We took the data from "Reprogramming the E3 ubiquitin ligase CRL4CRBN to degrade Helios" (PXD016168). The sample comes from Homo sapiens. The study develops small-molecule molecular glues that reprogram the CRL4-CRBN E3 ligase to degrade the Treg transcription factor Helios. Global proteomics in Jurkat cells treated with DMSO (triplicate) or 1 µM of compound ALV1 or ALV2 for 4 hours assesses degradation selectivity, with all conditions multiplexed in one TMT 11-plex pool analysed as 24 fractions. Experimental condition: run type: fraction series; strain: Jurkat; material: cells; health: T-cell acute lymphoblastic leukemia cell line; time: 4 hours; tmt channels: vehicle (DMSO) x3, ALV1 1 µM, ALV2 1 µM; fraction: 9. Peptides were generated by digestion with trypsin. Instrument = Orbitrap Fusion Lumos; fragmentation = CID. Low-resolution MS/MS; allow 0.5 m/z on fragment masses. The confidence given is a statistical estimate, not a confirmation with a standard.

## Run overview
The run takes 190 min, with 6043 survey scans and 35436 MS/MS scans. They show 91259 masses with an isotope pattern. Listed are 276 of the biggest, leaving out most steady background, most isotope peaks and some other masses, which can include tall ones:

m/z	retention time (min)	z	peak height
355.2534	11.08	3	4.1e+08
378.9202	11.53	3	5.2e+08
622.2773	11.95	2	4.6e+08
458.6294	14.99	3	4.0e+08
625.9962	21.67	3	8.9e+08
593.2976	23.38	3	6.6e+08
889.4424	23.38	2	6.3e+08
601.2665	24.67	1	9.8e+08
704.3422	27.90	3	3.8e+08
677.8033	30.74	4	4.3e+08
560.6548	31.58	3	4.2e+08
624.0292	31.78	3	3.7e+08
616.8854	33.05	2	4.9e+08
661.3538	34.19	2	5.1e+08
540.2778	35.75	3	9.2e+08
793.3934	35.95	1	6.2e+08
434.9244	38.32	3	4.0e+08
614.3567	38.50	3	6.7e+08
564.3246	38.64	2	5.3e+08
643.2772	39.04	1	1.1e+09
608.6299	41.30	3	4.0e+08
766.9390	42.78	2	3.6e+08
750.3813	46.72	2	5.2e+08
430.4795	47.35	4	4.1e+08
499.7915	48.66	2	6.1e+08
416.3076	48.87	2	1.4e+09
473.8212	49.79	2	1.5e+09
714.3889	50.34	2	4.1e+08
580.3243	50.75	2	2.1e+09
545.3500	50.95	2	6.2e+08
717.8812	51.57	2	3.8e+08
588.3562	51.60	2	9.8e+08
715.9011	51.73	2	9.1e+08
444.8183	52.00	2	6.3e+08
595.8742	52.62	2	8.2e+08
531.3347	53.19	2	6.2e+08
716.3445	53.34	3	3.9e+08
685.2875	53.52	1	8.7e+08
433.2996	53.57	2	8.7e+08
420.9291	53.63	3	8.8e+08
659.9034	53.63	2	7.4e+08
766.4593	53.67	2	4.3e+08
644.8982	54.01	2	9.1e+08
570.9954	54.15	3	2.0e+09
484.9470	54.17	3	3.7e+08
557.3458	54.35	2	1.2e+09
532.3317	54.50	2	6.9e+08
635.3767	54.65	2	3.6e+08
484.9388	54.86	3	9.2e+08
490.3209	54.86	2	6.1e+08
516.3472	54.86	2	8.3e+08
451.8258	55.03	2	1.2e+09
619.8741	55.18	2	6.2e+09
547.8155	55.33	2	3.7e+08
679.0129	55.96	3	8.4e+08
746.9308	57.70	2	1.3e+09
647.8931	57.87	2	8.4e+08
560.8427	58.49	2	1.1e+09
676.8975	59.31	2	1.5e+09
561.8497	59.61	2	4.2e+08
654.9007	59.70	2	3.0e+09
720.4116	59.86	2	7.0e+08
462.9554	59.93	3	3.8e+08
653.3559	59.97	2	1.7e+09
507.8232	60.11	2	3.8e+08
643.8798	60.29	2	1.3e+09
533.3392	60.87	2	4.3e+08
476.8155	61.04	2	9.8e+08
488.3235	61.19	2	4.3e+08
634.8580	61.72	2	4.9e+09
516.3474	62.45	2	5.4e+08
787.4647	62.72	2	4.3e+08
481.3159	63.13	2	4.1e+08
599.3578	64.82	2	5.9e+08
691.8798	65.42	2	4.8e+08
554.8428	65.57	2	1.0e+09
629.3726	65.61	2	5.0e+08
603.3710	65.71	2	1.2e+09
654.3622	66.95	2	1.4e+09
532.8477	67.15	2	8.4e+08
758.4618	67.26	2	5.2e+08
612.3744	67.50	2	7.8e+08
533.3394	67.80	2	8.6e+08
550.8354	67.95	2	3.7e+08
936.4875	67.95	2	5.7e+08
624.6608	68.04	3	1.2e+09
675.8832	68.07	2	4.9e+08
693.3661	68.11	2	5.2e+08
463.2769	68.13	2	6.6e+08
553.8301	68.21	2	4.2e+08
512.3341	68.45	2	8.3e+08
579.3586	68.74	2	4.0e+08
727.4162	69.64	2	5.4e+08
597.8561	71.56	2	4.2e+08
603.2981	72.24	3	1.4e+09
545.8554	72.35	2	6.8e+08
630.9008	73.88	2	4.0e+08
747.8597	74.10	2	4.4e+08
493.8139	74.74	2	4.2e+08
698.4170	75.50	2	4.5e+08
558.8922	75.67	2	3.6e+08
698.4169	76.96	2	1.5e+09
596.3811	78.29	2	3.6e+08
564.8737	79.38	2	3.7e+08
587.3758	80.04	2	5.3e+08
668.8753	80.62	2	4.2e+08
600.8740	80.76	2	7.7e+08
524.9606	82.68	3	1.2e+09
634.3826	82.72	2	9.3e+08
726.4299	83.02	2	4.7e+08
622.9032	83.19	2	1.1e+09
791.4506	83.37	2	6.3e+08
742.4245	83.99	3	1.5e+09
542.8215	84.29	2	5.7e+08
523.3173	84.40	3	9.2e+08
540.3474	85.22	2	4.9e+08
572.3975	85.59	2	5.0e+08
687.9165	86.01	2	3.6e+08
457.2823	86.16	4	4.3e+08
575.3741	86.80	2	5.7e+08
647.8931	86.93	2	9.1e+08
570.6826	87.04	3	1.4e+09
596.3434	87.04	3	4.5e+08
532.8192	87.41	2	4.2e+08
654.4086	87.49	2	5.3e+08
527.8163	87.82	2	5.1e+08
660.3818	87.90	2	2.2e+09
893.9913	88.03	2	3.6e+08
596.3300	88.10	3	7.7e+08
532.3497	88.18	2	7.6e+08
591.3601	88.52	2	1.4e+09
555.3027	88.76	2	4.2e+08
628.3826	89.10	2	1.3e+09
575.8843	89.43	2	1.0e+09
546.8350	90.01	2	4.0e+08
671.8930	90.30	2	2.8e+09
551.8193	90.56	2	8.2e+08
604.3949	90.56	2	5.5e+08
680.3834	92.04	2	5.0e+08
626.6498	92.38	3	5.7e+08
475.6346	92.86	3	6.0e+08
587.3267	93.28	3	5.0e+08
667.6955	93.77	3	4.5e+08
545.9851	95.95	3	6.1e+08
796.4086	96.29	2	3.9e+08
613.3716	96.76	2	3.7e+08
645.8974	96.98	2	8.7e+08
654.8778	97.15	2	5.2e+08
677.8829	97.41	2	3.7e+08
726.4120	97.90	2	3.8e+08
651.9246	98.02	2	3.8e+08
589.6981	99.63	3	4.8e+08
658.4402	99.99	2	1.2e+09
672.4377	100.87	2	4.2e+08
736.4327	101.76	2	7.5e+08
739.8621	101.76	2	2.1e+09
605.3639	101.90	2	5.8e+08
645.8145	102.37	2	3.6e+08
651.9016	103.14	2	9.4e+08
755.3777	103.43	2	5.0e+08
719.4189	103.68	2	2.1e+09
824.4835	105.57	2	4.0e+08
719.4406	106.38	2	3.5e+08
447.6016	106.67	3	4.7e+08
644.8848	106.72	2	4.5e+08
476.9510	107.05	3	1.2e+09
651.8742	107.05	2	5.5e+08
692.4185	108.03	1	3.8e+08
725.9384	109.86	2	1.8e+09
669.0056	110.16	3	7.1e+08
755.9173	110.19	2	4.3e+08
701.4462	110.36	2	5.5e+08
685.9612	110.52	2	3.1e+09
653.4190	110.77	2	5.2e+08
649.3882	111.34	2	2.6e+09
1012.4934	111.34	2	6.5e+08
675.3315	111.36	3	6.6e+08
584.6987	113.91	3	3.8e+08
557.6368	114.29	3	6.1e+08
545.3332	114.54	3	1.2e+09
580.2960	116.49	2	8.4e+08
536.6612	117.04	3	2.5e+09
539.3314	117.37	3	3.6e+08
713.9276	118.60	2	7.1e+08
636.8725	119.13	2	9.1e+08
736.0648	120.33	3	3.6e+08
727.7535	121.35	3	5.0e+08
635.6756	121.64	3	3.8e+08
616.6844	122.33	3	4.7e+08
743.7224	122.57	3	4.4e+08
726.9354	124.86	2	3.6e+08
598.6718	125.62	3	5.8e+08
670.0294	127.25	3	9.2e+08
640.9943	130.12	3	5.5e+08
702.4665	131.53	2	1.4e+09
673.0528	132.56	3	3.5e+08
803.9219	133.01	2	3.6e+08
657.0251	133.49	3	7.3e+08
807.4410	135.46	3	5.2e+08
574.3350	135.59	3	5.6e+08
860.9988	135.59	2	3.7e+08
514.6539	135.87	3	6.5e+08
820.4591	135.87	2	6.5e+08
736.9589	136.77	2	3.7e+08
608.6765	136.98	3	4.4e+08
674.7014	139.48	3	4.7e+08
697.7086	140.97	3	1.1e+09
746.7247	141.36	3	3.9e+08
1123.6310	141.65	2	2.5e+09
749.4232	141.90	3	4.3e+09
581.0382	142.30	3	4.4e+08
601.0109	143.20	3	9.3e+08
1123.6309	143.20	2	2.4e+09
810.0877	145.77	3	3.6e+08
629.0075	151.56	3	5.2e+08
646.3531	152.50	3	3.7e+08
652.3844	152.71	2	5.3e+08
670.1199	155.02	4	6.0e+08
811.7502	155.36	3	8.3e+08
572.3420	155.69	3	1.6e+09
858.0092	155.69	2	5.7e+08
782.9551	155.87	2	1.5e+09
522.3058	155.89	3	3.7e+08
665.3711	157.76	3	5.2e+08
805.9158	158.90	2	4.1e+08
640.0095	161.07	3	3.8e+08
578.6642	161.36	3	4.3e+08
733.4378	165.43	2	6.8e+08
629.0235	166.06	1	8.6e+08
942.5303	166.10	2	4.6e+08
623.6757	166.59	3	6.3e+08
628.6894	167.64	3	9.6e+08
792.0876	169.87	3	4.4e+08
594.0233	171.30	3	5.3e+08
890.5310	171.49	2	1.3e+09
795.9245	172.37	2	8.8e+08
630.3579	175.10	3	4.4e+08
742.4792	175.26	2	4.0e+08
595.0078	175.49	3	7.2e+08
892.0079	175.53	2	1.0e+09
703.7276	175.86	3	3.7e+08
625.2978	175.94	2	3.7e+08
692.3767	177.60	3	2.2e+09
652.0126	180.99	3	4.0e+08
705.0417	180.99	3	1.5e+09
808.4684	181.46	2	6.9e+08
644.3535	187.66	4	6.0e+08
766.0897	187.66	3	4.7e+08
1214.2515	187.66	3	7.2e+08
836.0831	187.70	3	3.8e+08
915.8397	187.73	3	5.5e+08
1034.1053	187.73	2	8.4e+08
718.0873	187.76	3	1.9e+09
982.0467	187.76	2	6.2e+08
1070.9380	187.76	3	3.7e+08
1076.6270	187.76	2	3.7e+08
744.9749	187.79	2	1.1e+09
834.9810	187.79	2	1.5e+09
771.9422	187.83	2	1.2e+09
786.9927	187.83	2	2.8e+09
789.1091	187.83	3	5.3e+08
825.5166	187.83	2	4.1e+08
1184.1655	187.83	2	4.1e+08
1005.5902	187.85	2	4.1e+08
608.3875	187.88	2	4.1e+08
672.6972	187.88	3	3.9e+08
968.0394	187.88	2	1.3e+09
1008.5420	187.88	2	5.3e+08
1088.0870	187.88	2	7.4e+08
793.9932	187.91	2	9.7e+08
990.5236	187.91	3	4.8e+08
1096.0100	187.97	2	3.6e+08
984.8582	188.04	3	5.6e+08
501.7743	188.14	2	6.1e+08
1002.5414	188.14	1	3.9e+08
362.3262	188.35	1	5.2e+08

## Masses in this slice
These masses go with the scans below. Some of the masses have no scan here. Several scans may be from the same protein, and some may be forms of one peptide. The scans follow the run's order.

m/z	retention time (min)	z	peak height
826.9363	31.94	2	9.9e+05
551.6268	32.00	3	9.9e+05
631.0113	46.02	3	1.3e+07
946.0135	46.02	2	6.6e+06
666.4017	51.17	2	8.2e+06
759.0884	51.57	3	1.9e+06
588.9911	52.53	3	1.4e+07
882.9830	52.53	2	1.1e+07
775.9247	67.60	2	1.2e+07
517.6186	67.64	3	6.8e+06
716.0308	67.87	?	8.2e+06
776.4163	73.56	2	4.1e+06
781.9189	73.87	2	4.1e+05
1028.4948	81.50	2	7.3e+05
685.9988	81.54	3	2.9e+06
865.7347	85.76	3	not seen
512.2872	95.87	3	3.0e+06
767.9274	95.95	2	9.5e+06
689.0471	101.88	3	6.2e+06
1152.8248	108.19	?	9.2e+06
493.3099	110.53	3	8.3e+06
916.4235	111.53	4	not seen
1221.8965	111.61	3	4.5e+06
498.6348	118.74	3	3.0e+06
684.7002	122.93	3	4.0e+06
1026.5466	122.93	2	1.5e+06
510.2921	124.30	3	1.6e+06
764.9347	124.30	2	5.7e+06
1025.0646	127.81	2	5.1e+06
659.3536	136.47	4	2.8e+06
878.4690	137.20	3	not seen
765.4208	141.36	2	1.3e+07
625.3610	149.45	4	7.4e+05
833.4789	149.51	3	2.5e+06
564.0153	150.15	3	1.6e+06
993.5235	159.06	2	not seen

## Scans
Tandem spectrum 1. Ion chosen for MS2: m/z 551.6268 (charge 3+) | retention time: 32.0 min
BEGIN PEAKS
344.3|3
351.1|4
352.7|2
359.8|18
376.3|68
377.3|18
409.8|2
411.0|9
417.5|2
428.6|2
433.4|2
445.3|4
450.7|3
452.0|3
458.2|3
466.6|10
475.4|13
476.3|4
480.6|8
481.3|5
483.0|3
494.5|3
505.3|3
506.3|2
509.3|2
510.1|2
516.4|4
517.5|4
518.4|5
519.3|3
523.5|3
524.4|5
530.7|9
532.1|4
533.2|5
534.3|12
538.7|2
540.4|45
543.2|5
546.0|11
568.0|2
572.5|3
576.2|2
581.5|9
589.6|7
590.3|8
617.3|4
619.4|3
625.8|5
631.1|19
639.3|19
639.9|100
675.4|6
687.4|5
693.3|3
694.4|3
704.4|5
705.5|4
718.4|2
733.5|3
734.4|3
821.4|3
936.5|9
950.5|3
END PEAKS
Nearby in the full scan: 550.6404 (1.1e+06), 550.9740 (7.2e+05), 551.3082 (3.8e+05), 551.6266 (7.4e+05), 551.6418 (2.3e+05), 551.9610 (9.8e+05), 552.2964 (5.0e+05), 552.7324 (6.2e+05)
Sequences that fit:
1. [TMT6plex]-FQNNSEDNVK[TMT6plex] (prob. 99%)
Protein: GRIP and coiled-coil domain-containing protein 2 (GCC2, Q8IWJ2)
Assignments:
  376.3 y1
  411.0 b5++
  466.6 b6-H2O++
  475.4 y2
  476.3 y2 13C
  505.3 b2
  546.0 precursor-H2O+++
  619.4 b3
  639.3 b9++ or y9++
  704.4 y4
  733.5 b4

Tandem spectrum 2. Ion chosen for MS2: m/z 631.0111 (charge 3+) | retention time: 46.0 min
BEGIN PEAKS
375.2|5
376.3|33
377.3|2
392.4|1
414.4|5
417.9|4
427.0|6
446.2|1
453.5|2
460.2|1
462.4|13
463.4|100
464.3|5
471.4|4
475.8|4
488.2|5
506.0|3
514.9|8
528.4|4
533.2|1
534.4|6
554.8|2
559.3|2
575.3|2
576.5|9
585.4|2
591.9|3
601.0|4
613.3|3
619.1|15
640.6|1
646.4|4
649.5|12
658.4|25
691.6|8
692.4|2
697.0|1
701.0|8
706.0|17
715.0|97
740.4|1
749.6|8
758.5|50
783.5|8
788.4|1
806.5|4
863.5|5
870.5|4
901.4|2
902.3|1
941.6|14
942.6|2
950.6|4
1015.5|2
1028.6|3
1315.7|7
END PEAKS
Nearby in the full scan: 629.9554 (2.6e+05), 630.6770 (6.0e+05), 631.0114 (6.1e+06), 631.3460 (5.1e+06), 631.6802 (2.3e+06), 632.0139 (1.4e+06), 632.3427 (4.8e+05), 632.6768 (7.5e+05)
Sequences that fit:
1. [TMT6plex]-AINGPTSASGDDISK[TMT6plex] (prob. 99%)
Protein: RNA-binding protein FXR1 (FXR1, P51114)
Assignments:
  376.3 y1
  377.3 y1 13C
  414.4 b2
  462.4 b8-H2O++
  463.4 y2
  464.3 y2 13C
  471.4 b8++
  475.8 y7++
  506.0 b9-H2O++
  514.9 b9++
  528.4 b3
  534.4 b10-H2O++
  576.5 y3
  585.4 b4
  591.9 b11-H2O++
  601.0 b11++
  649.5 b12-H2O++
  658.4 b12++
  691.6 y4
  692.4 y4 13C
  706.0 b13-H2O++
  715.0 b13++
  749.6 b14-H2O++
  758.5 b14++
  783.5 b6
  806.5 y5
  863.5 y6
  870.5 b7
  941.6 b8
  942.6 b8 13C
  950.6 y7
  1028.6 b9
  1315.7 b12

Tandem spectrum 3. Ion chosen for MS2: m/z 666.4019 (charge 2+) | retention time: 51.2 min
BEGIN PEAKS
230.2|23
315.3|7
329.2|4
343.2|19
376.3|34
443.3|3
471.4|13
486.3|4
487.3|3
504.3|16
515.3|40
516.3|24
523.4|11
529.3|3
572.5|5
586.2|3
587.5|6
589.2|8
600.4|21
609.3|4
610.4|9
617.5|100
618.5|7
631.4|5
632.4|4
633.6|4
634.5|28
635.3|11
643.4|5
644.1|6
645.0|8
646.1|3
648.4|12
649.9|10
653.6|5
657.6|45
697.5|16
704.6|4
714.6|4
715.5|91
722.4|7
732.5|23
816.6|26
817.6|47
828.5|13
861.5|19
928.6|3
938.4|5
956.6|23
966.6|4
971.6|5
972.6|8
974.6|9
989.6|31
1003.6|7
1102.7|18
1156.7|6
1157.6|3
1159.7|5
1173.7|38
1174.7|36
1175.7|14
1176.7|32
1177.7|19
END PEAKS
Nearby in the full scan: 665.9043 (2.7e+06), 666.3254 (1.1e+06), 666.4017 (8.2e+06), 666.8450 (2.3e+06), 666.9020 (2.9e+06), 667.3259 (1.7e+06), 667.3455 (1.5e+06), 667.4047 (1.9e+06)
Sequences that fit:
1. [TMT6plex]-LQEDLQK[TMT6plex] (prob. 99%)
Protein: Signal-induced proliferation-associated protein 1 (SIPA1, Q96FS4) (or a close relative)
Assignments:
  315.3 a1
  343.2 b1
  376.3 y1
  443.3 a2
  471.4 b2
  504.3 y2
  572.5 a3
  600.4 b3
  617.5 y3
  618.5 y3 13C
  657.6 precursor-H2O++
  697.5 b4-H2O
  714.6 y4-H2O
  715.5 b4
  732.5 y4
  828.5 b5
  861.5 y5
  928.6 a6
  956.6 b6
  971.6 y6-H2O
  972.6 y6-NH3
  989.6 y6

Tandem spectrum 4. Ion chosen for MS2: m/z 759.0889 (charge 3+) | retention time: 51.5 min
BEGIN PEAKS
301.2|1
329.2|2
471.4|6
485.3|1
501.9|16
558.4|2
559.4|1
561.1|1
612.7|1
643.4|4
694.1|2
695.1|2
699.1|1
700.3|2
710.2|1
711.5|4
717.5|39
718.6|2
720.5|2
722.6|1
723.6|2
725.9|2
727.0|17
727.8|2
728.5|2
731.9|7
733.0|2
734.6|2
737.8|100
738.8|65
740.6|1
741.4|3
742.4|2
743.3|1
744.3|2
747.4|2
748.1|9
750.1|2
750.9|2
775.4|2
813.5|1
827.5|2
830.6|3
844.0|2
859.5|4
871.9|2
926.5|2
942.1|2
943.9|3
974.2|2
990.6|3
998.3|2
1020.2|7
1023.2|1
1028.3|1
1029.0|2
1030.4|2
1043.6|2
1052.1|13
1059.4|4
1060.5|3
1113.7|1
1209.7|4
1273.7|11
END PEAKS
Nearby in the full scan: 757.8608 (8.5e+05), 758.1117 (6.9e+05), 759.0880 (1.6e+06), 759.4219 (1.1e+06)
Sequences that fit: unassigned

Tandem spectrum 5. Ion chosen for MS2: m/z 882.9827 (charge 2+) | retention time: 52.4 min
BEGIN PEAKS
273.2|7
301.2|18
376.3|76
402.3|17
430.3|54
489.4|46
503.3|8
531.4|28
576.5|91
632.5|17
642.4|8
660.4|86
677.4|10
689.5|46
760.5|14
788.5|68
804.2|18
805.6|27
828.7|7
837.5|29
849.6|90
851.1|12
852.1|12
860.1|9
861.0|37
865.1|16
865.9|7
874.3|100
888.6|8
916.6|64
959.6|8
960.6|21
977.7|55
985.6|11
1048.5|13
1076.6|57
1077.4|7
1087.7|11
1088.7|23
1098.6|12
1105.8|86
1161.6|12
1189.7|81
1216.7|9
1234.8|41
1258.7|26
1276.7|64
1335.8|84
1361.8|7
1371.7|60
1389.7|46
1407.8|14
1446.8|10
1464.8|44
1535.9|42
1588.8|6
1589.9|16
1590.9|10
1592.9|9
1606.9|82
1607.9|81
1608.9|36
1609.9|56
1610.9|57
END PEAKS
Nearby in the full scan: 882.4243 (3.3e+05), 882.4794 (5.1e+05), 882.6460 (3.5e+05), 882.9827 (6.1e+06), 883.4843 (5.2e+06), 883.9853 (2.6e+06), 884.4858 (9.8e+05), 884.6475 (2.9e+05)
Sequences that fit:
1. [TMT6plex]-AETEQQC[Carbamidomethyl]LSLK[TMT6plex] (prob. 99%)
Protein: GRIP and coiled-coil domain-containing protein 2 (GCC2, Q8IWJ2)
Assignments:
  273.2 a1
  301.2 b1
  376.3 y1
  402.3 a2
  430.3 b2
  489.4 y2
  503.3 a3
  531.4 b3
  576.5 y3
  632.5 a4
  642.4 b4-H2O
  660.4 b4
  689.5 y4
  760.5 a5
  788.5 b5
  849.6 y5
  874.3 precursor-H2O++
  888.6 a6
  916.6 b6
  959.6 y6-H2O
  960.6 y6-NH3
  977.7 y6
  1048.5 a7
  1076.6 b7
  1077.4 b7 13C
  1087.7 y7-H2O
  1088.7 y7-NH3
  1105.8 y7
  1161.6 a8
  1189.7 b8
  1216.7 y8-H2O
  1234.8 y8
  1258.7 b9-H2O
  1276.7 b9
  1335.8 y9
  1361.8 a10
  1371.7 b10-H2O
  1389.7 b10
  1446.8 y10-H2O
  1464.8 y10

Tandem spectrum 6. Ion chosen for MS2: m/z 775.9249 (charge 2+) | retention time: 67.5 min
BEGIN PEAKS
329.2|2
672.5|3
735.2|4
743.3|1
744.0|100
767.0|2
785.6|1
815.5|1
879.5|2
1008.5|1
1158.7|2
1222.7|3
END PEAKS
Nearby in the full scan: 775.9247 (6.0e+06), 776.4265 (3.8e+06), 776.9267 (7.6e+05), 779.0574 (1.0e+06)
Sequences that fit:
1. [TMT6plex]-VTLELSNGSM[Oxidation]VR (prob. 90%)
Protein: Anaphase-promoting complex subunit 1 (ANAPC1, Q9H1A4)
Assignments:
  329.2 b1
  672.5 b4
  767.0 precursor-H2O++
  785.6 b5
  879.5 y8
  1008.5 y9
  1222.7 y11

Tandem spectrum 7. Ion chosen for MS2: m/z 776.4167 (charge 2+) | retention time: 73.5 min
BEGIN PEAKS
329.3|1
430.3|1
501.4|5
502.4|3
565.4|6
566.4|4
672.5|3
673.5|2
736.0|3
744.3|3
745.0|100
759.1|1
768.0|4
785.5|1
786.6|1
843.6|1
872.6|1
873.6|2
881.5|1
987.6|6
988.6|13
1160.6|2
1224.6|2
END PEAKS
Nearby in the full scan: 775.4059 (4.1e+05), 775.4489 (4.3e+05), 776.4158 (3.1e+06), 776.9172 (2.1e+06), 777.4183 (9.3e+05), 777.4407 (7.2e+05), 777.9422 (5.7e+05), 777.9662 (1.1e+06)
Relative to scan 6, this peptide measures about 0.98 Da heavier. The peaks in common include scan 6's b1, b4 and b5.
Sequences that fit:
1. [TMT6plex]-VTLELSN[Deamidated]GSM[Oxidation]VR (prob. 85%)
Protein: Anaphase-promoting complex subunit 1 (ANAPC1, Q9H1A4)
Assignments:
  329.3 b1
  565.4 y5
  672.5 b4
  785.5 b5
  872.6 b6
  987.6 b7

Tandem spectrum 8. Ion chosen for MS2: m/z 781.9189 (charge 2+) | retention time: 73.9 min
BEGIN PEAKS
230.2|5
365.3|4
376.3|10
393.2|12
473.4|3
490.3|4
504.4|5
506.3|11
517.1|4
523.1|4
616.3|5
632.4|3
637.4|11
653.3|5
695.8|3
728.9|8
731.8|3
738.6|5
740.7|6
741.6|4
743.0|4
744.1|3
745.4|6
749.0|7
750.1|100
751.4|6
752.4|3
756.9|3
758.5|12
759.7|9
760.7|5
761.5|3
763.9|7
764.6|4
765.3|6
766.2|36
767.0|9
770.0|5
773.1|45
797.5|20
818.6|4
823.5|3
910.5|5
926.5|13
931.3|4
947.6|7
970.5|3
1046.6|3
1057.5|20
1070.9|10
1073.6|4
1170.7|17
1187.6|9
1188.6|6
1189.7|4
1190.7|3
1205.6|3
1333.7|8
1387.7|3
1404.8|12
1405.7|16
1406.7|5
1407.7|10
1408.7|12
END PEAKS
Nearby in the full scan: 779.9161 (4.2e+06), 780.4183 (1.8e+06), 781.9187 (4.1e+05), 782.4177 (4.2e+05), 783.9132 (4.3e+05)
Sequences that fit:
1. [TMT6plex]-YLMEGSYNK[TMT6plex] (prob. 99%)
Protein: 26S proteasome non-ATPase regulatory subunit 8 (PSMD8, P48556)
Assignments:
  365.3 a1
  376.3 y1
  393.2 b1
  473.4 y2-NH3
  490.3 y2
  506.3 b2
  637.4 b3
  653.3 y3
  773.1 precursor-H2O++
  797.5 y5
  823.5 b5
  910.5 b6
  926.5 y6
  1057.5 y7
  1073.6 b7
  1170.7 y8
  1187.6 b8
  1188.6 b8 13C

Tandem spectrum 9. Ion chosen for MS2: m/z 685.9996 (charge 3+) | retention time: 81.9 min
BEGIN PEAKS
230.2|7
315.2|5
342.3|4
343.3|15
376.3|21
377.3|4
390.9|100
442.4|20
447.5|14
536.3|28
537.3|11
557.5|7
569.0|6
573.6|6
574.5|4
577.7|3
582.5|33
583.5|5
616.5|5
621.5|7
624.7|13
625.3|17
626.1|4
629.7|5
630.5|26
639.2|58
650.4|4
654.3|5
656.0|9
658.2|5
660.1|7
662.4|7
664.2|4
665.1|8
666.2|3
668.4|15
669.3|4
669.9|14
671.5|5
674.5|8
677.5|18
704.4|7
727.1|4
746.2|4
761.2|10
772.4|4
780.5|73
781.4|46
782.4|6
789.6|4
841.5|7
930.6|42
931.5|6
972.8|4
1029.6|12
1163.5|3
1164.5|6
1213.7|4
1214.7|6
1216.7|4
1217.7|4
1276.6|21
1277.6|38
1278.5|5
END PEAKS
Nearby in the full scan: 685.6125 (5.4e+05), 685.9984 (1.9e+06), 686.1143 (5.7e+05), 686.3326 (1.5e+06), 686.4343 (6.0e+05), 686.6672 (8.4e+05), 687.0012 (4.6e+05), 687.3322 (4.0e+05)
Sequences that fit:
1. YNFHGTAEQDLPFC[Carbamidomethyl]K[TMT6plex] (prob. 99%)
Protein: Tyrosine-protein kinase CSK (CSK, P41240)
Assignments:
  342.3 y3++
  376.3 y1
  377.3 y1 13C
  390.9 y4++
  447.5 y5++
  536.3 y2
  537.3 y2 13C
  569.0 y7++
  582.5 b10++
  624.7 y8-H2O++ or y8-NH3++
  639.2 b11++
  761.2 b13++
  780.5 y4
  781.4 y4 13C
  1163.5 b10
  1276.6 b11

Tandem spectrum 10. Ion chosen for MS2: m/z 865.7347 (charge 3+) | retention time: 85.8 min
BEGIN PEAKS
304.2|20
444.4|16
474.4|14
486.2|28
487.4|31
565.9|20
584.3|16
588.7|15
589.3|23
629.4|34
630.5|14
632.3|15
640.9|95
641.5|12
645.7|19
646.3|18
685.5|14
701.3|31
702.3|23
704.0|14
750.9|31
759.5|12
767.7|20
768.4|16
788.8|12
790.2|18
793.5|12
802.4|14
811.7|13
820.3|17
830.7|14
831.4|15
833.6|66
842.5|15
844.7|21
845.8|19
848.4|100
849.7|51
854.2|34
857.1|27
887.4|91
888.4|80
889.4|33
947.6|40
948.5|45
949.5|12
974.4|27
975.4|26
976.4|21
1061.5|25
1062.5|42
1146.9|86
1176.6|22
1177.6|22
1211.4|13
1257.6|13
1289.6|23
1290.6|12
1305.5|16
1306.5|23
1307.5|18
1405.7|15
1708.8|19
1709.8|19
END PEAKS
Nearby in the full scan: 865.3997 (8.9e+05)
Sequences that fit: no peptide assigned

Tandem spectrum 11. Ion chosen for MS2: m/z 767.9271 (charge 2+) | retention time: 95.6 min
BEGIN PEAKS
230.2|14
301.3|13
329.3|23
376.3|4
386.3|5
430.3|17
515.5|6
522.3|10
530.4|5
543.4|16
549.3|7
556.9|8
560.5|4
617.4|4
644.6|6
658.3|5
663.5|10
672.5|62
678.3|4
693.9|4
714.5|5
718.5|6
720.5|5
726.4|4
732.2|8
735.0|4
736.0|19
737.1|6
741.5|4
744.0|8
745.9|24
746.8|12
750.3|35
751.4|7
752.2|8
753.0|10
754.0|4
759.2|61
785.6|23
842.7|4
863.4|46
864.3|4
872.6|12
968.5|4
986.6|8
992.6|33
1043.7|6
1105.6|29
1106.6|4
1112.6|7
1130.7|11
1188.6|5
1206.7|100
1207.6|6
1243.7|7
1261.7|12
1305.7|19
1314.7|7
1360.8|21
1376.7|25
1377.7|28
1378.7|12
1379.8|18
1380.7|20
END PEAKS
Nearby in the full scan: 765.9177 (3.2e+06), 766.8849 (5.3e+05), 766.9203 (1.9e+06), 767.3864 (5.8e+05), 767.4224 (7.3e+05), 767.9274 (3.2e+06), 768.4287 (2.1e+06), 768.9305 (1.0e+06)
Against scan 6, this peptide measures about 16.00 Da lighter. The peaks in common include that scan's b1, b4 and b5. Moved by the same mass: that scan's y8 to 863.4, y9 to 992.6, y11 to 1206.7.
Sequences that fit:
1. [TMT6plex]-VTLELSNGSMVR (prob. 99%)
Protein: Anaphase-promoting complex subunit 1 (ANAPC1, Q9H1A4)
Assignments:
  301.3 a1
  329.3 b1
  430.3 b2
  515.5 a3
  543.4 b3
  549.3 y5
  644.6 a4
  663.5 y6
  672.5 b4
  750.3 y7
  751.4 y7 13C
  759.2 precursor-H2O++
  785.6 b5
  863.4 y8
  864.3 y8 13C
  872.6 b6
  968.5 b7-H2O
  986.6 b7
  992.6 y9
  1043.7 b8
  1105.6 y10
  1106.6 y10 13C
  1112.6 b9-H2O
  1130.7 b9
  1188.6 y11-H2O
  1206.7 y11
  1207.6 y11 13C
  1243.7 b10-H2O
  1261.7 b10
  1360.8 b11

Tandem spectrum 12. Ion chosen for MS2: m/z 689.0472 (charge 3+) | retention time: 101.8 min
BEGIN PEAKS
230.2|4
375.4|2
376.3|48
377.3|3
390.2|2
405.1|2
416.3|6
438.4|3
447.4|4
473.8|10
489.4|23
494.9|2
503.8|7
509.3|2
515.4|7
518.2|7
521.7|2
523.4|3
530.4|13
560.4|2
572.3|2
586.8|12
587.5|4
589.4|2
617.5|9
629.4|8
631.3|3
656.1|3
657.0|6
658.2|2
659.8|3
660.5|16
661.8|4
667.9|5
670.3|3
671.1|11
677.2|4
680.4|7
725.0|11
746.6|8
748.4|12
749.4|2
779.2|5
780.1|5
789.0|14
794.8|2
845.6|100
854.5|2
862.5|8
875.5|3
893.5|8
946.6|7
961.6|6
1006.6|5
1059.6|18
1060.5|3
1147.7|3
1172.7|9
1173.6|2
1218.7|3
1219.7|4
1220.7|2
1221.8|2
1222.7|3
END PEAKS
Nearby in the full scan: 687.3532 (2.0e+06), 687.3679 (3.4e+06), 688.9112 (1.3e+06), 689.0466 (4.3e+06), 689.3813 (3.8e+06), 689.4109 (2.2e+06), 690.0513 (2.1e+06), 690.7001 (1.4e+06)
Sequences that fit:
1. [TMT6plex]-ETEATNAILM[Oxidation]EQIK[TMT6plex] (prob. 99%)
Protein: GRIP and coiled-coil domain-containing protein 2 (GCC2, Q8IWJ2)
Assignments:
  376.3 y1
  377.3 y1 13C
  447.4 y5++
  473.8 b7++
  489.4 y2
  530.4 b8++
  586.8 b9++ or y8-H2O++
  589.4 b3
  617.5 y3
  660.5 b4 or b10++
  725.0 b11++
  746.6 y4
  789.0 b12++
  845.6 b13++
  893.5 y5
  946.6 b7
  1006.6 y6
  1059.6 b8
  1060.5 b8 13C
  1172.7 b9
  1173.6 b9 13C

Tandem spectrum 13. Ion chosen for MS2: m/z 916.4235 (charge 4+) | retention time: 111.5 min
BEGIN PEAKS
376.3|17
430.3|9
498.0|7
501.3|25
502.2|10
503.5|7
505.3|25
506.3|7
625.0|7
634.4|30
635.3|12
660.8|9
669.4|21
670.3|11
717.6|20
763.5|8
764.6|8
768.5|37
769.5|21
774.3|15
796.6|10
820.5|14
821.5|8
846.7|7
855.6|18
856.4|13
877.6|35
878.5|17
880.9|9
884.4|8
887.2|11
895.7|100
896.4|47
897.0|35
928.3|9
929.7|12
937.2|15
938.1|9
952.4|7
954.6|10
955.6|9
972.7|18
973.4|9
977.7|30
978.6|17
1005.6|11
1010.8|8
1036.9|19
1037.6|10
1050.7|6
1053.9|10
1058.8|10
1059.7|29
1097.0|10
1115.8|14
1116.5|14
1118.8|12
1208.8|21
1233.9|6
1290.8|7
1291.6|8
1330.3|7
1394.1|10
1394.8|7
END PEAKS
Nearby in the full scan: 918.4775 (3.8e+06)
Sequences that fit:
1. [TMT6plex]-EAAPAVGEEDDDYQAYYLNAQDGAGGEEEK[TMT6plex] (prob. 99%)
Protein: Zinc finger SWIM domain-containing protein 8 (ZSWIM8, A7E2V4)
Assignments:
  376.3 y1
  430.3 b2
  501.3 b3
  502.2 b3 13C
  503.5 y8++
  505.3 y2
  506.3 y2 13C
  625.0 y10++
  634.4 y3
  635.3 y3 13C
  669.4 b5
  670.3 b5 13C
  717.6 y12++
  763.5 y4
  768.5 b6
  769.5 b6 13C
  820.5 y5
  821.5 y5 13C
  855.6 y14++
  877.6 y6
  878.5 y6 13C
  895.7 b15++
  937.2 y15++
  954.6 b8
  972.7 y16++
  977.7 b16++
  1005.6 y8
  1036.9 y17++
  1115.8 b18++
  1290.8 y21++

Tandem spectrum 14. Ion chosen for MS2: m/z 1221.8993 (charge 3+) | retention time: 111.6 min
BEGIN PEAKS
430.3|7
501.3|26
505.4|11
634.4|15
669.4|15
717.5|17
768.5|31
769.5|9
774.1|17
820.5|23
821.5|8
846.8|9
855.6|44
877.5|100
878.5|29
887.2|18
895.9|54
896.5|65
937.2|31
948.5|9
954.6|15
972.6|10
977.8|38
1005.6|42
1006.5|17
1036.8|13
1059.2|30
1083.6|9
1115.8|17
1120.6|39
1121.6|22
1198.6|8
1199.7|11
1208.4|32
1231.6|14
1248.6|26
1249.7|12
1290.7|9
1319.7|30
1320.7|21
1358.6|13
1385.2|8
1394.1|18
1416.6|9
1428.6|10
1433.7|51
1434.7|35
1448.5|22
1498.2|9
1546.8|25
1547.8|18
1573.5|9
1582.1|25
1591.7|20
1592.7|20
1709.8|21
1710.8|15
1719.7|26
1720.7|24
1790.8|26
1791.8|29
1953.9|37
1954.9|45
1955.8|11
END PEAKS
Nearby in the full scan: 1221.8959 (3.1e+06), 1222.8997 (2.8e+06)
Sequences that fit:
1. [TMT6plex]-EAAPAVGEEDDDYQAYYLNAQDGAGGEEEK[TMT6plex] at M+1 (prob. 55%)
2. [TMT6plex]-EAAPAVGEEDDDYQAYYLN[Deamidated]AQDGAGGEEEK[TMT6plex] (prob. 25%)
3. [TMT6plex]-EAAPAVGEEDDDYQ[Deamidated]AYYLNAQDGAGGEEEK[TMT6plex] (prob. 15%)
The 1 Da shift has two readings: isotope or deamidation.
Protein: Zinc finger SWIM domain-containing protein 8 (ZSWIM8, A7E2V4)
Assignments for the leading candidate:
  430.3 b2
  501.3 b3
  505.4 y2
  634.4 y3
  669.4 b5
  717.5 y12++
  768.5 b6
  769.5 b6 13C
  774.1 y13++
  820.5 y5
  821.5 y5 13C
  855.6 y14++
  877.5 y6
  878.5 y6 13C
  895.9 b15++
  937.2 y15++
  948.5 y7
  954.6 b8
  972.6 y16++
  977.8 b16++
  1005.6 y8
  1006.5 y8 13C
  1036.8 y17++
  1059.2 b17++
  1083.6 b9
  1115.8 b18++
  1120.6 y9
  1121.6 y9 13C
  1198.6 b10
  1208.4 b20++
  1231.6 y10-NH3
  1248.6 y10
  1249.7 y10 13C
  1290.7 y21++
  1319.7 y11
  1320.7 y11 13C
  1358.6 b23++
  1394.1 b24++
  1416.6 y12-NH3
  1428.6 b12
  1433.7 y12
  1434.7 y12 13C
  1448.5 y24++
  1546.8 y13
  1547.8 y13 13C
  1582.1 y27++
  1591.7 b13
  1592.7 b13 13C
  1709.8 y14
  1710.8 y14 13C
  1719.7 b14
  1720.7 b14 13C
  1790.8 b15
  1791.8 b15 13C
  1953.9 b16
  1954.9 b16 13C

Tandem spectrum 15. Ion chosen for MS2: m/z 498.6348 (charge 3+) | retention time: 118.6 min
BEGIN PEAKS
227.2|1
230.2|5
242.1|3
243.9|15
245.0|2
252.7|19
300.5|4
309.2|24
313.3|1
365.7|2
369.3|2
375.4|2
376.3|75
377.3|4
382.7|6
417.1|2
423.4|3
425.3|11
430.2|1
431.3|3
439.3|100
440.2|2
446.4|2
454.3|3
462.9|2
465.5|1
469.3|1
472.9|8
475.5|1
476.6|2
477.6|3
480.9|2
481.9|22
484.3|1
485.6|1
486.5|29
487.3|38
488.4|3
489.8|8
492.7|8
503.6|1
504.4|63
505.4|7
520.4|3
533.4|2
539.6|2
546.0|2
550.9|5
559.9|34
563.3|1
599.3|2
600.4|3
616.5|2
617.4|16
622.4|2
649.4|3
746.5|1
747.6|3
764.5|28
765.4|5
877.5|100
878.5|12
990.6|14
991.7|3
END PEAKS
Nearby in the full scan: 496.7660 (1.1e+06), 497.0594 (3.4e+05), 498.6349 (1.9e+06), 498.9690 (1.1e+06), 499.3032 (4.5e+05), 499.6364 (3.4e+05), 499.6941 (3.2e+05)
Sequences that fit:
1. K[TMT6plex]QM[Oxidation]MLIQK[TMT6plex] (prob. 60%)
Protein: GRIP and coiled-coil domain-containing protein 2 (GCC2, Q8IWJ2), if the peptide is right
Assignments:
  243.9 b2++
  252.7 y2++
  309.2 y3++
  376.3 y1
  377.3 y1 13C
  382.7 b4++
  431.3 y5++
  439.3 b5++
  486.5 b2 or y2-H2O
  504.4 y2
  505.4 y2 13C
  550.9 b7-H2O++
  559.9 b7++
  600.4 y3-NH3
  617.4 y3
  764.5 b4
  765.4 b4 13C
  877.5 b5
  878.5 b5 13C
  990.6 b6
  991.7 b6 13C

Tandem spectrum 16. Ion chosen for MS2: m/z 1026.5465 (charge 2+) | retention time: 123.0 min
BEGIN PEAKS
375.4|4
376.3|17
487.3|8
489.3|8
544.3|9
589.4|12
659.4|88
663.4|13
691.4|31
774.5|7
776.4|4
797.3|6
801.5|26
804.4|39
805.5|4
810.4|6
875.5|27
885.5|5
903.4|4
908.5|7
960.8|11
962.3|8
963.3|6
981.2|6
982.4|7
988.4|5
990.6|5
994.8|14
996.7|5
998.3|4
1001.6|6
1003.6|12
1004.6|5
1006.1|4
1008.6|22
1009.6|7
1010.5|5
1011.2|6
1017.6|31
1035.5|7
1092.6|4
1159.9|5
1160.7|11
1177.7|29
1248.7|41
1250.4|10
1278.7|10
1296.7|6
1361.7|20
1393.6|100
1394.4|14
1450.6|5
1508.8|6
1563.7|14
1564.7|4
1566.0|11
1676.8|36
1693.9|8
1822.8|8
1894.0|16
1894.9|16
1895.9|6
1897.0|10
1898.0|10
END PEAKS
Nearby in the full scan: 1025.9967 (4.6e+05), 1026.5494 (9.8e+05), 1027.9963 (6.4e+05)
Sequences that fit:
1. [TMT6plex]-EQGFIAC[Carbamidomethyl]GGEDGLLK[TMT6plex] (prob. 99%)
Protein: WD repeat-containing protein 35 (WDR35, Q9P2L0)
Assignments:
  376.3 y1
  487.3 b2
  489.3 y2
  544.3 b3
  589.4 y9++
  659.4 y4
  663.4 a4
  691.4 b4
  774.5 y5
  776.4 a5
  804.4 b5
  805.5 b5 13C
  875.5 b6
  885.5 y6-H2O
  903.4 y6
  960.8 y7
  1035.5 b7
  1092.6 b8
  1160.7 y9-NH3
  1177.7 y9
  1248.7 y10
  1278.7 b10
  1361.7 y11
  1393.6 b11
  1394.4 b11 13C
  1450.6 b12
  1508.8 y12
  1563.7 b13
  1564.7 b13 13C
  1566.0 y13
  1676.8 b14
  1693.9 y14

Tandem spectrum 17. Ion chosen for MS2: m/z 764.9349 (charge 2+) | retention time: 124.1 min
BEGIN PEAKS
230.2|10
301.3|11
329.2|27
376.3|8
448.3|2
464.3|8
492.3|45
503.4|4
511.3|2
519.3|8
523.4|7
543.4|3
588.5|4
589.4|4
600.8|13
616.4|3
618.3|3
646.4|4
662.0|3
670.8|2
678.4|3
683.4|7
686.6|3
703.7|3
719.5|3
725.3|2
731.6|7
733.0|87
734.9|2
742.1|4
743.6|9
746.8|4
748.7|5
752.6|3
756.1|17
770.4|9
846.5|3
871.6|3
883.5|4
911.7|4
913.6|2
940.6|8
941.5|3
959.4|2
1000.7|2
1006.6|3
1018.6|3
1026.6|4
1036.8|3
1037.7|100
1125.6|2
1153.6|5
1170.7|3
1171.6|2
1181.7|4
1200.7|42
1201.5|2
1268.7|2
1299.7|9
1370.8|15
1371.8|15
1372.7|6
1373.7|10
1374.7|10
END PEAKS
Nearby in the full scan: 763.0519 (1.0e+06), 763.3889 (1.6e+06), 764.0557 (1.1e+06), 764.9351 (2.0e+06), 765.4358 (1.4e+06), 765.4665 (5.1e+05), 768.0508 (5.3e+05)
Sequences that fit:
1. [TMT6plex]-VYPGLSC[Carbamidomethyl]FK[TMT6plex] (prob. 99%)
Protein: Histone acetyltransferase KAT2A (KAT2A, Q92830) (or a close relative)
Assignments:
  301.3 a1
  329.2 b1
  376.3 y1
  464.3 a2
  492.3 b2
  519.3 y7++
  523.4 y2
  589.4 b3
  600.8 y8++
  646.4 b4
  683.4 y3
  731.6 a5
  756.1 precursor-H2O++
  770.4 y4
  846.5 b6
  883.5 y5
  940.6 y6
  941.5 y6 13C
  1006.6 b7
  1037.7 y7
  1153.6 b8
  1200.7 y8
  1201.5 y8 13C

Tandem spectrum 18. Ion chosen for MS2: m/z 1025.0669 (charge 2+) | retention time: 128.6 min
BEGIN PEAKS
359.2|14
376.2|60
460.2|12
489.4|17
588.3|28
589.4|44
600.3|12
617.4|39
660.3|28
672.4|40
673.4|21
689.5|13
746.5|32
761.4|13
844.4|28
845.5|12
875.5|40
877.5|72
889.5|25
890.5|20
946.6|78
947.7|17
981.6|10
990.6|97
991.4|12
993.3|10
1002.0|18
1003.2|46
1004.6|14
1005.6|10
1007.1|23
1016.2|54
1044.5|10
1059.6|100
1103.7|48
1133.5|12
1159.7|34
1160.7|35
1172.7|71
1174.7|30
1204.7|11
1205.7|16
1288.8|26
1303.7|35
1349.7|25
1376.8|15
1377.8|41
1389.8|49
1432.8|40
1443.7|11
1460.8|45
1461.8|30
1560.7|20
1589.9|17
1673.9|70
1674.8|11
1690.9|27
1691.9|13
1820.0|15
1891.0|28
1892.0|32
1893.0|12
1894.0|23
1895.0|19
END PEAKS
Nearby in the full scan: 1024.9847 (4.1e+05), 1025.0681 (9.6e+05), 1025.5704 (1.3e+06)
Relative to scan 12, the neutral mass is about 16.00 Da lighter. Shared peaks include scan 12's b3, b7, b8, b9, y1, y2, y3 and y4. Moved by the same mass: that scan's y5 to 877.5, y6 to 990.6.
Sequences that fit:
1. [TMT6plex]-ETEATNAILMEQIK[TMT6plex] (prob. 99%)
Protein: GRIP and coiled-coil domain-containing protein 2 (GCC2, Q8IWJ2)
Assignments:
  359.2 b1
  376.2 y1
  460.2 b2
  489.4 y2
  588.3 y8++
  589.4 b3
  600.3 y3-NH3
  617.4 y3
  660.3 b4
  746.5 y4
  761.4 b5
  875.5 b6
  877.5 y5
  946.6 b7
  947.7 b7 13C
  990.6 y6
  1016.2 precursor-H2O++
  1059.6 b8
  1103.7 y7
  1172.7 b9
  1174.7 y8
  1288.8 y9
  1303.7 b10
  1389.8 y10
  1432.8 b11
  1460.8 y11
  1461.8 y11 13C
  1560.7 b12
  1589.9 y12
  1673.9 b13
  1674.8 b13 13C
  1690.9 y13
  1691.9 y13 13C

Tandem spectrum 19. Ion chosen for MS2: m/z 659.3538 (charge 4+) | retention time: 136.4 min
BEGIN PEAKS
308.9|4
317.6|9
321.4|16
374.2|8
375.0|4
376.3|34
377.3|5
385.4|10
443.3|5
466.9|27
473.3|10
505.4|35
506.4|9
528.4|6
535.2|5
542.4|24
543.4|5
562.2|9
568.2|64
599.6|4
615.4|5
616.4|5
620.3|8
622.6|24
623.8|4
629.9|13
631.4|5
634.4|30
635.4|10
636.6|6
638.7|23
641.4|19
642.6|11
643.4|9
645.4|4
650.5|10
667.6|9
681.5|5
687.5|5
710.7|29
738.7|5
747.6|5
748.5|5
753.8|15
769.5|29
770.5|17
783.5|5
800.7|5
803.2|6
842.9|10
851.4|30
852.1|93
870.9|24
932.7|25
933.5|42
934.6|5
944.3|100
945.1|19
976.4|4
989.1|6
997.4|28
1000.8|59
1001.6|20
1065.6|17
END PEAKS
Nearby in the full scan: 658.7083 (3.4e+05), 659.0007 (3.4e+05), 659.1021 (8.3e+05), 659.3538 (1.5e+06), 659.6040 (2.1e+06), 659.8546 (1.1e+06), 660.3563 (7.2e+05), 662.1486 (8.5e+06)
Sequences that fit:
1. [TMT6plex]-VNVVQYPELSDHEFIEEK[TMT6plex] at M+1 (prob. 98%)
Protein: Anaphase-promoting complex subunit 1 (ANAPC1, Q9H1A4)
Assignments:
  321.4 b4++
  374.2 y4++
  376.3 y1
  377.3 y1 13C
  385.4 b5++
  443.3 b2
  466.9 b6++
  505.4 y2
  506.4 y2 13C
  542.4 b3
  543.4 b3 13C
  568.2 y12+++
  616.4 y3-H2O
  622.6 y13+++
  634.4 y3
  635.4 y3 13C
  641.4 b4
  747.6 y4
  769.5 b5
  770.5 b5 13C
  803.2 y11++
  851.4 y12++
  870.9 b13++
  932.7 b6
  944.3 b14++
  997.4 y14++
  1000.8 b15++

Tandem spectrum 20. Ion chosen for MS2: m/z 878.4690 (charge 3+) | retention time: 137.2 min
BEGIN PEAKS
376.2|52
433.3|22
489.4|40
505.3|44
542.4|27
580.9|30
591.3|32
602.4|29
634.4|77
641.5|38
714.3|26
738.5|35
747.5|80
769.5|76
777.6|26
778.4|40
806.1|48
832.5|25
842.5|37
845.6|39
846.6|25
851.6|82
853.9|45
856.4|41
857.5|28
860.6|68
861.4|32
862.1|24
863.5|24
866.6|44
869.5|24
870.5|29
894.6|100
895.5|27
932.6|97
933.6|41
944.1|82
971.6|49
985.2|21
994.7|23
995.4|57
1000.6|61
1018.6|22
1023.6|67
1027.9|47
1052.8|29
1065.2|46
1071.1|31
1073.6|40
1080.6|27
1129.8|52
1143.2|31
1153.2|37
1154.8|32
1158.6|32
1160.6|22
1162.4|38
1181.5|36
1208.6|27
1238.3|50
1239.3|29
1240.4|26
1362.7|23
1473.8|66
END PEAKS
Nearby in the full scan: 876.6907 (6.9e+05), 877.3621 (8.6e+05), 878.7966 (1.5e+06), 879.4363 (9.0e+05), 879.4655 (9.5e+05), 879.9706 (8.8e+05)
Sequences that fit:
1. [TMT6plex]-VNVVQYPELSDHEFIEEK[TMT6plex] (prob. 99%)
Protein: Anaphase-promoting complex subunit 1 (ANAPC1, Q9H1A4)
Assignments:
  376.2 y1
  505.3 y2
  542.4 b3
  634.4 y3
  641.5 b4
  738.5 y10++
  747.5 y4
  769.5 b5
  806.1 b12++
  851.6 y12++
  870.5 b13++
  894.6 y5
  895.5 y5 13C
  932.6 b6
  933.6 b6 13C
  944.1 b14++
  1000.6 b15++
  1023.6 y6
  1065.2 b16++
  1129.8 b17++
  1153.2 y17++
  1158.6 b8
  1160.6 y7
  1362.7 y9
  1473.8 b11

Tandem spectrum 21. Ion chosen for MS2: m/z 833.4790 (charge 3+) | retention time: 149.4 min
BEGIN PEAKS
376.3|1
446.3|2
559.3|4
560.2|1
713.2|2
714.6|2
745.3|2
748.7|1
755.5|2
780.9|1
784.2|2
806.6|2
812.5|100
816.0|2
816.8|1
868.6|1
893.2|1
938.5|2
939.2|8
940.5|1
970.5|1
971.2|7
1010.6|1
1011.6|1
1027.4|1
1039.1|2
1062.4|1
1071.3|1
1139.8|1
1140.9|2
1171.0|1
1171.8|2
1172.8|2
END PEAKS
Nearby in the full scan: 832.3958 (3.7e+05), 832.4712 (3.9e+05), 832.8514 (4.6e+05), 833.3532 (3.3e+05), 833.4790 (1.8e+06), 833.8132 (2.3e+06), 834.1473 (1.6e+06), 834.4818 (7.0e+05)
Sequences that fit:
1. [TMT6plex]-ESLPVIAAPSM[Oxidation]WTRPQIK[TMT6plex] (prob. 99%)
Protein: Golgi resident protein GCP60 (ACBD3, Q9H3P7)
Assignments:
  446.3 b2
  559.3 b3
  560.2 b3 13C
  745.3 y10++

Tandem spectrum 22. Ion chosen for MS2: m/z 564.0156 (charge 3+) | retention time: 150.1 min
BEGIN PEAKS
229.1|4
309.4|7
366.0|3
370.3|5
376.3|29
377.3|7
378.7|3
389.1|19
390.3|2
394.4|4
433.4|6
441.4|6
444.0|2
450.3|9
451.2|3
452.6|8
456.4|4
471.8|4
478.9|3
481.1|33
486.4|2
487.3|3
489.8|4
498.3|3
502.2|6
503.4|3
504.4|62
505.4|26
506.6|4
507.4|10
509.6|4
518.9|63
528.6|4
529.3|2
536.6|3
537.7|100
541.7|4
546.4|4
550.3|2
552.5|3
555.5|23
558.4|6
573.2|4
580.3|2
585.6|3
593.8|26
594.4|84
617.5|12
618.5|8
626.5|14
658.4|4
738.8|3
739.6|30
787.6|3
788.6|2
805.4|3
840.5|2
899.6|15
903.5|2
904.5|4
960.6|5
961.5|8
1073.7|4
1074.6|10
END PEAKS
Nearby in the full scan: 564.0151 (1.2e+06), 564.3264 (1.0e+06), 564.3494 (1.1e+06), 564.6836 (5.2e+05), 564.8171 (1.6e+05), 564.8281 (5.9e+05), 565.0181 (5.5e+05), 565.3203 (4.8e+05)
Sequences that fit:
1. [TMT6plex]-YSLPNVGLIQK[TMT6plex] (prob. 99%)
Protein: WD repeat-containing protein 35 (WDR35, Q9P2L0)
Assignments:
  376.3 y1
  377.3 y1 13C
  481.1 b7++
  486.4 y2-H2O
  504.4 y2
  505.4 y2 13C
  537.7 b8++
  593.8 b9++
  617.5 y3
  787.6 y5
  903.5 b6
  960.6 b7
  1073.7 b8

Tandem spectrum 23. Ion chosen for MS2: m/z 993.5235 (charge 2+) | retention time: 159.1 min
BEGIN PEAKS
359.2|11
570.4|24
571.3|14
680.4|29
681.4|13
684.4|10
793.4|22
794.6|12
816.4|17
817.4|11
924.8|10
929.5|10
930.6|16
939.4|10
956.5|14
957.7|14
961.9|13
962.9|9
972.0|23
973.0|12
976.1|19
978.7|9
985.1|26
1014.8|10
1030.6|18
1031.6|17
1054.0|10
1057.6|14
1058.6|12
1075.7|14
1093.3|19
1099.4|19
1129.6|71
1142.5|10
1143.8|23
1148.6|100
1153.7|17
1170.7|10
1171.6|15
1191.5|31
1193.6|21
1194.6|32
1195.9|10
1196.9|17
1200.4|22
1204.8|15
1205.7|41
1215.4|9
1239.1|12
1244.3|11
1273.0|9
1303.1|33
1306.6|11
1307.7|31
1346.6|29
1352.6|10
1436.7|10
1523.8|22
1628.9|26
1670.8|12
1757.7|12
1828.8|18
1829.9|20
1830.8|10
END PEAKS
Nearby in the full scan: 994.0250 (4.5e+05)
Sequences that fit:
1. [TMT6plex]-SFSELYTLSLQEPSR (prob. 90%)
Protein: Signal-induced proliferation-associated protein 1 (SIPA1, Q96FS4)
Assignments:
  359.2 y3
  680.4 b4
  681.4 b4 13C
  793.4 b5
  794.6 b5 13C
  816.4 y7
  817.4 y7 13C
  929.5 y8
  956.5 b6
  1030.6 y9
  1057.6 b7
  1170.7 b8
  1193.6 y10
  1306.6 y11

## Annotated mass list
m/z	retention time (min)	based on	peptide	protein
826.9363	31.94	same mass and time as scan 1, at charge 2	[TMT6plex]-FQNNSEDNVK[TMT6plex]	GCC2
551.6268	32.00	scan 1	[TMT6plex]-FQNNSEDNVK[TMT6plex]	GCC2
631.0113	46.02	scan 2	[TMT6plex]-AINGPTSASGDDISK[TMT6plex]	FXR1
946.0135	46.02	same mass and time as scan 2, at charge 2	[TMT6plex]-AINGPTSASGDDISK[TMT6plex]	FXR1
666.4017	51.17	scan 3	[TMT6plex]-LQEDLQK[TMT6plex]	SIPA1 (or a close relative)
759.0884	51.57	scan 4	unassigned	-
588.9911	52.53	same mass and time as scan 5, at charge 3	[TMT6plex]-AETEQQC[Carbamidomethyl]LSLK[TMT6plex]	GCC2
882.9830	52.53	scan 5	[TMT6plex]-AETEQQC[Carbamidomethyl]LSLK[TMT6plex]	GCC2
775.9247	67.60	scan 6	[TMT6plex]-VTLELSNGSM[Oxidation]VR	ANAPC1
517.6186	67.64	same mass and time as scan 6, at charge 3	[TMT6plex]-VTLELSNGSM[Oxidation]VR	ANAPC1
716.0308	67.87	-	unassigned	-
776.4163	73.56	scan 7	[TMT6plex]-VTLELSN[Deamidated]GSM[Oxidation]VR	ANAPC1
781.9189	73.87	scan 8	[TMT6plex]-YLMEGSYNK[TMT6plex]	PSMD8
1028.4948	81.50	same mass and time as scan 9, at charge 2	YNFHGTAEQDLPFC[Carbamidomethyl]K[TMT6plex]	CSK
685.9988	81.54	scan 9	YNFHGTAEQDLPFC[Carbamidomethyl]K[TMT6plex]	CSK
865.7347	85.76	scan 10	unassigned	-
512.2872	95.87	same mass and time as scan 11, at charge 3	[TMT6plex]-VTLELSNGSMVR	ANAPC1
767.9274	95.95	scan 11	[TMT6plex]-VTLELSNGSMVR	ANAPC1
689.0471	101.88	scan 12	[TMT6plex]-ETEATNAILM[Oxidation]EQIK[TMT6plex]	GCC2
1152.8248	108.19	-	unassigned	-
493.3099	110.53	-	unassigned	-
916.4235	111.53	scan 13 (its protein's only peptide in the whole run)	[TMT6plex]-EAAPAVGEEDDDYQAYYLNAQDGAGGEEEK[TMT6plex]	ZSWIM8 (rests on one peptide)
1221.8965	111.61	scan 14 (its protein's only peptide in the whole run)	[TMT6plex]-EAAPAVGEEDDDYQAYYLNAQDGAGGEEEK[TMT6plex] at M+1 (uncertain)	ZSWIM8 (rests on one peptide)
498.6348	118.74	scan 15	K[TMT6plex]QM[Oxidation]MLIQK[TMT6plex] (uncertain)	GCC2, if the peptide is right
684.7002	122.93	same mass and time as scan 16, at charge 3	[TMT6plex]-EQGFIAC[Carbamidomethyl]GGEDGLLK[TMT6plex]	WDR35
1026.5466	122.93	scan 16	[TMT6plex]-EQGFIAC[Carbamidomethyl]GGEDGLLK[TMT6plex]	WDR35
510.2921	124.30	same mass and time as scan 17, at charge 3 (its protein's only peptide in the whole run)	[TMT6plex]-VYPGLSC[Carbamidomethyl]FK[TMT6plex]	KAT2A (or a close relative) (rests on one peptide)
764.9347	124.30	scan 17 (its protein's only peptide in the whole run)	[TMT6plex]-VYPGLSC[Carbamidomethyl]FK[TMT6plex]	KAT2A (or a close relative) (rests on one peptide)
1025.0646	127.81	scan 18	[TMT6plex]-ETEATNAILMEQIK[TMT6plex]	GCC2
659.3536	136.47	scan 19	[TMT6plex]-VNVVQYPELSDHEFIEEK[TMT6plex] at M+1	ANAPC1
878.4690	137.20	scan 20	[TMT6plex]-VNVVQYPELSDHEFIEEK[TMT6plex]	ANAPC1
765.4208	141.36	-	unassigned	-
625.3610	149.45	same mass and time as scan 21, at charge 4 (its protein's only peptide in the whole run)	[TMT6plex]-ESLPVIAAPSM[Oxidation]WTRPQIK[TMT6plex]	ACBD3 (rests on one peptide)
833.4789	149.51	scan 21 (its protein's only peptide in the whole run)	[TMT6plex]-ESLPVIAAPSM[Oxidation]WTRPQIK[TMT6plex]	ACBD3 (rests on one peptide)
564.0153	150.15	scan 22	[TMT6plex]-YSLPNVGLIQK[TMT6plex]	WDR35
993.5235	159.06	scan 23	[TMT6plex]-SFSELYTLSLQEPSR	SIPA1

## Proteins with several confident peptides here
- Scans 1, 5, 12 and 18: 3 peptides of GRIP and coiled-coil domain-containing protein 2 (GCC2, Q8IWJ2). These scans cover residues 86-96, 172-181 and 1581-1594 of its 1684 residues. Scan 15 may belong here too.
- Scans 3 and 23: 2 peptides of Signal-induced proliferation-associated protein 1 (SIPA1, Q96FS4). These scans cover residues 770-784 and 988-994 of its 1042 residues. 1 of the peptides could also come from a close relative.
- Scans 6, 7, 11, 19 and 20: 2 peptides of Anaphase-promoting complex subunit 1 (ANAPC1, Q9H1A4). These scans cover residues 595-606 and 1049-1066 of its 1944 residues.
- Scans 16 and 22: 2 peptides of WD repeat-containing protein 35 (WDR35, Q9P2L0). These scans cover residues 25-39 and 529-539 of its 1181 residues.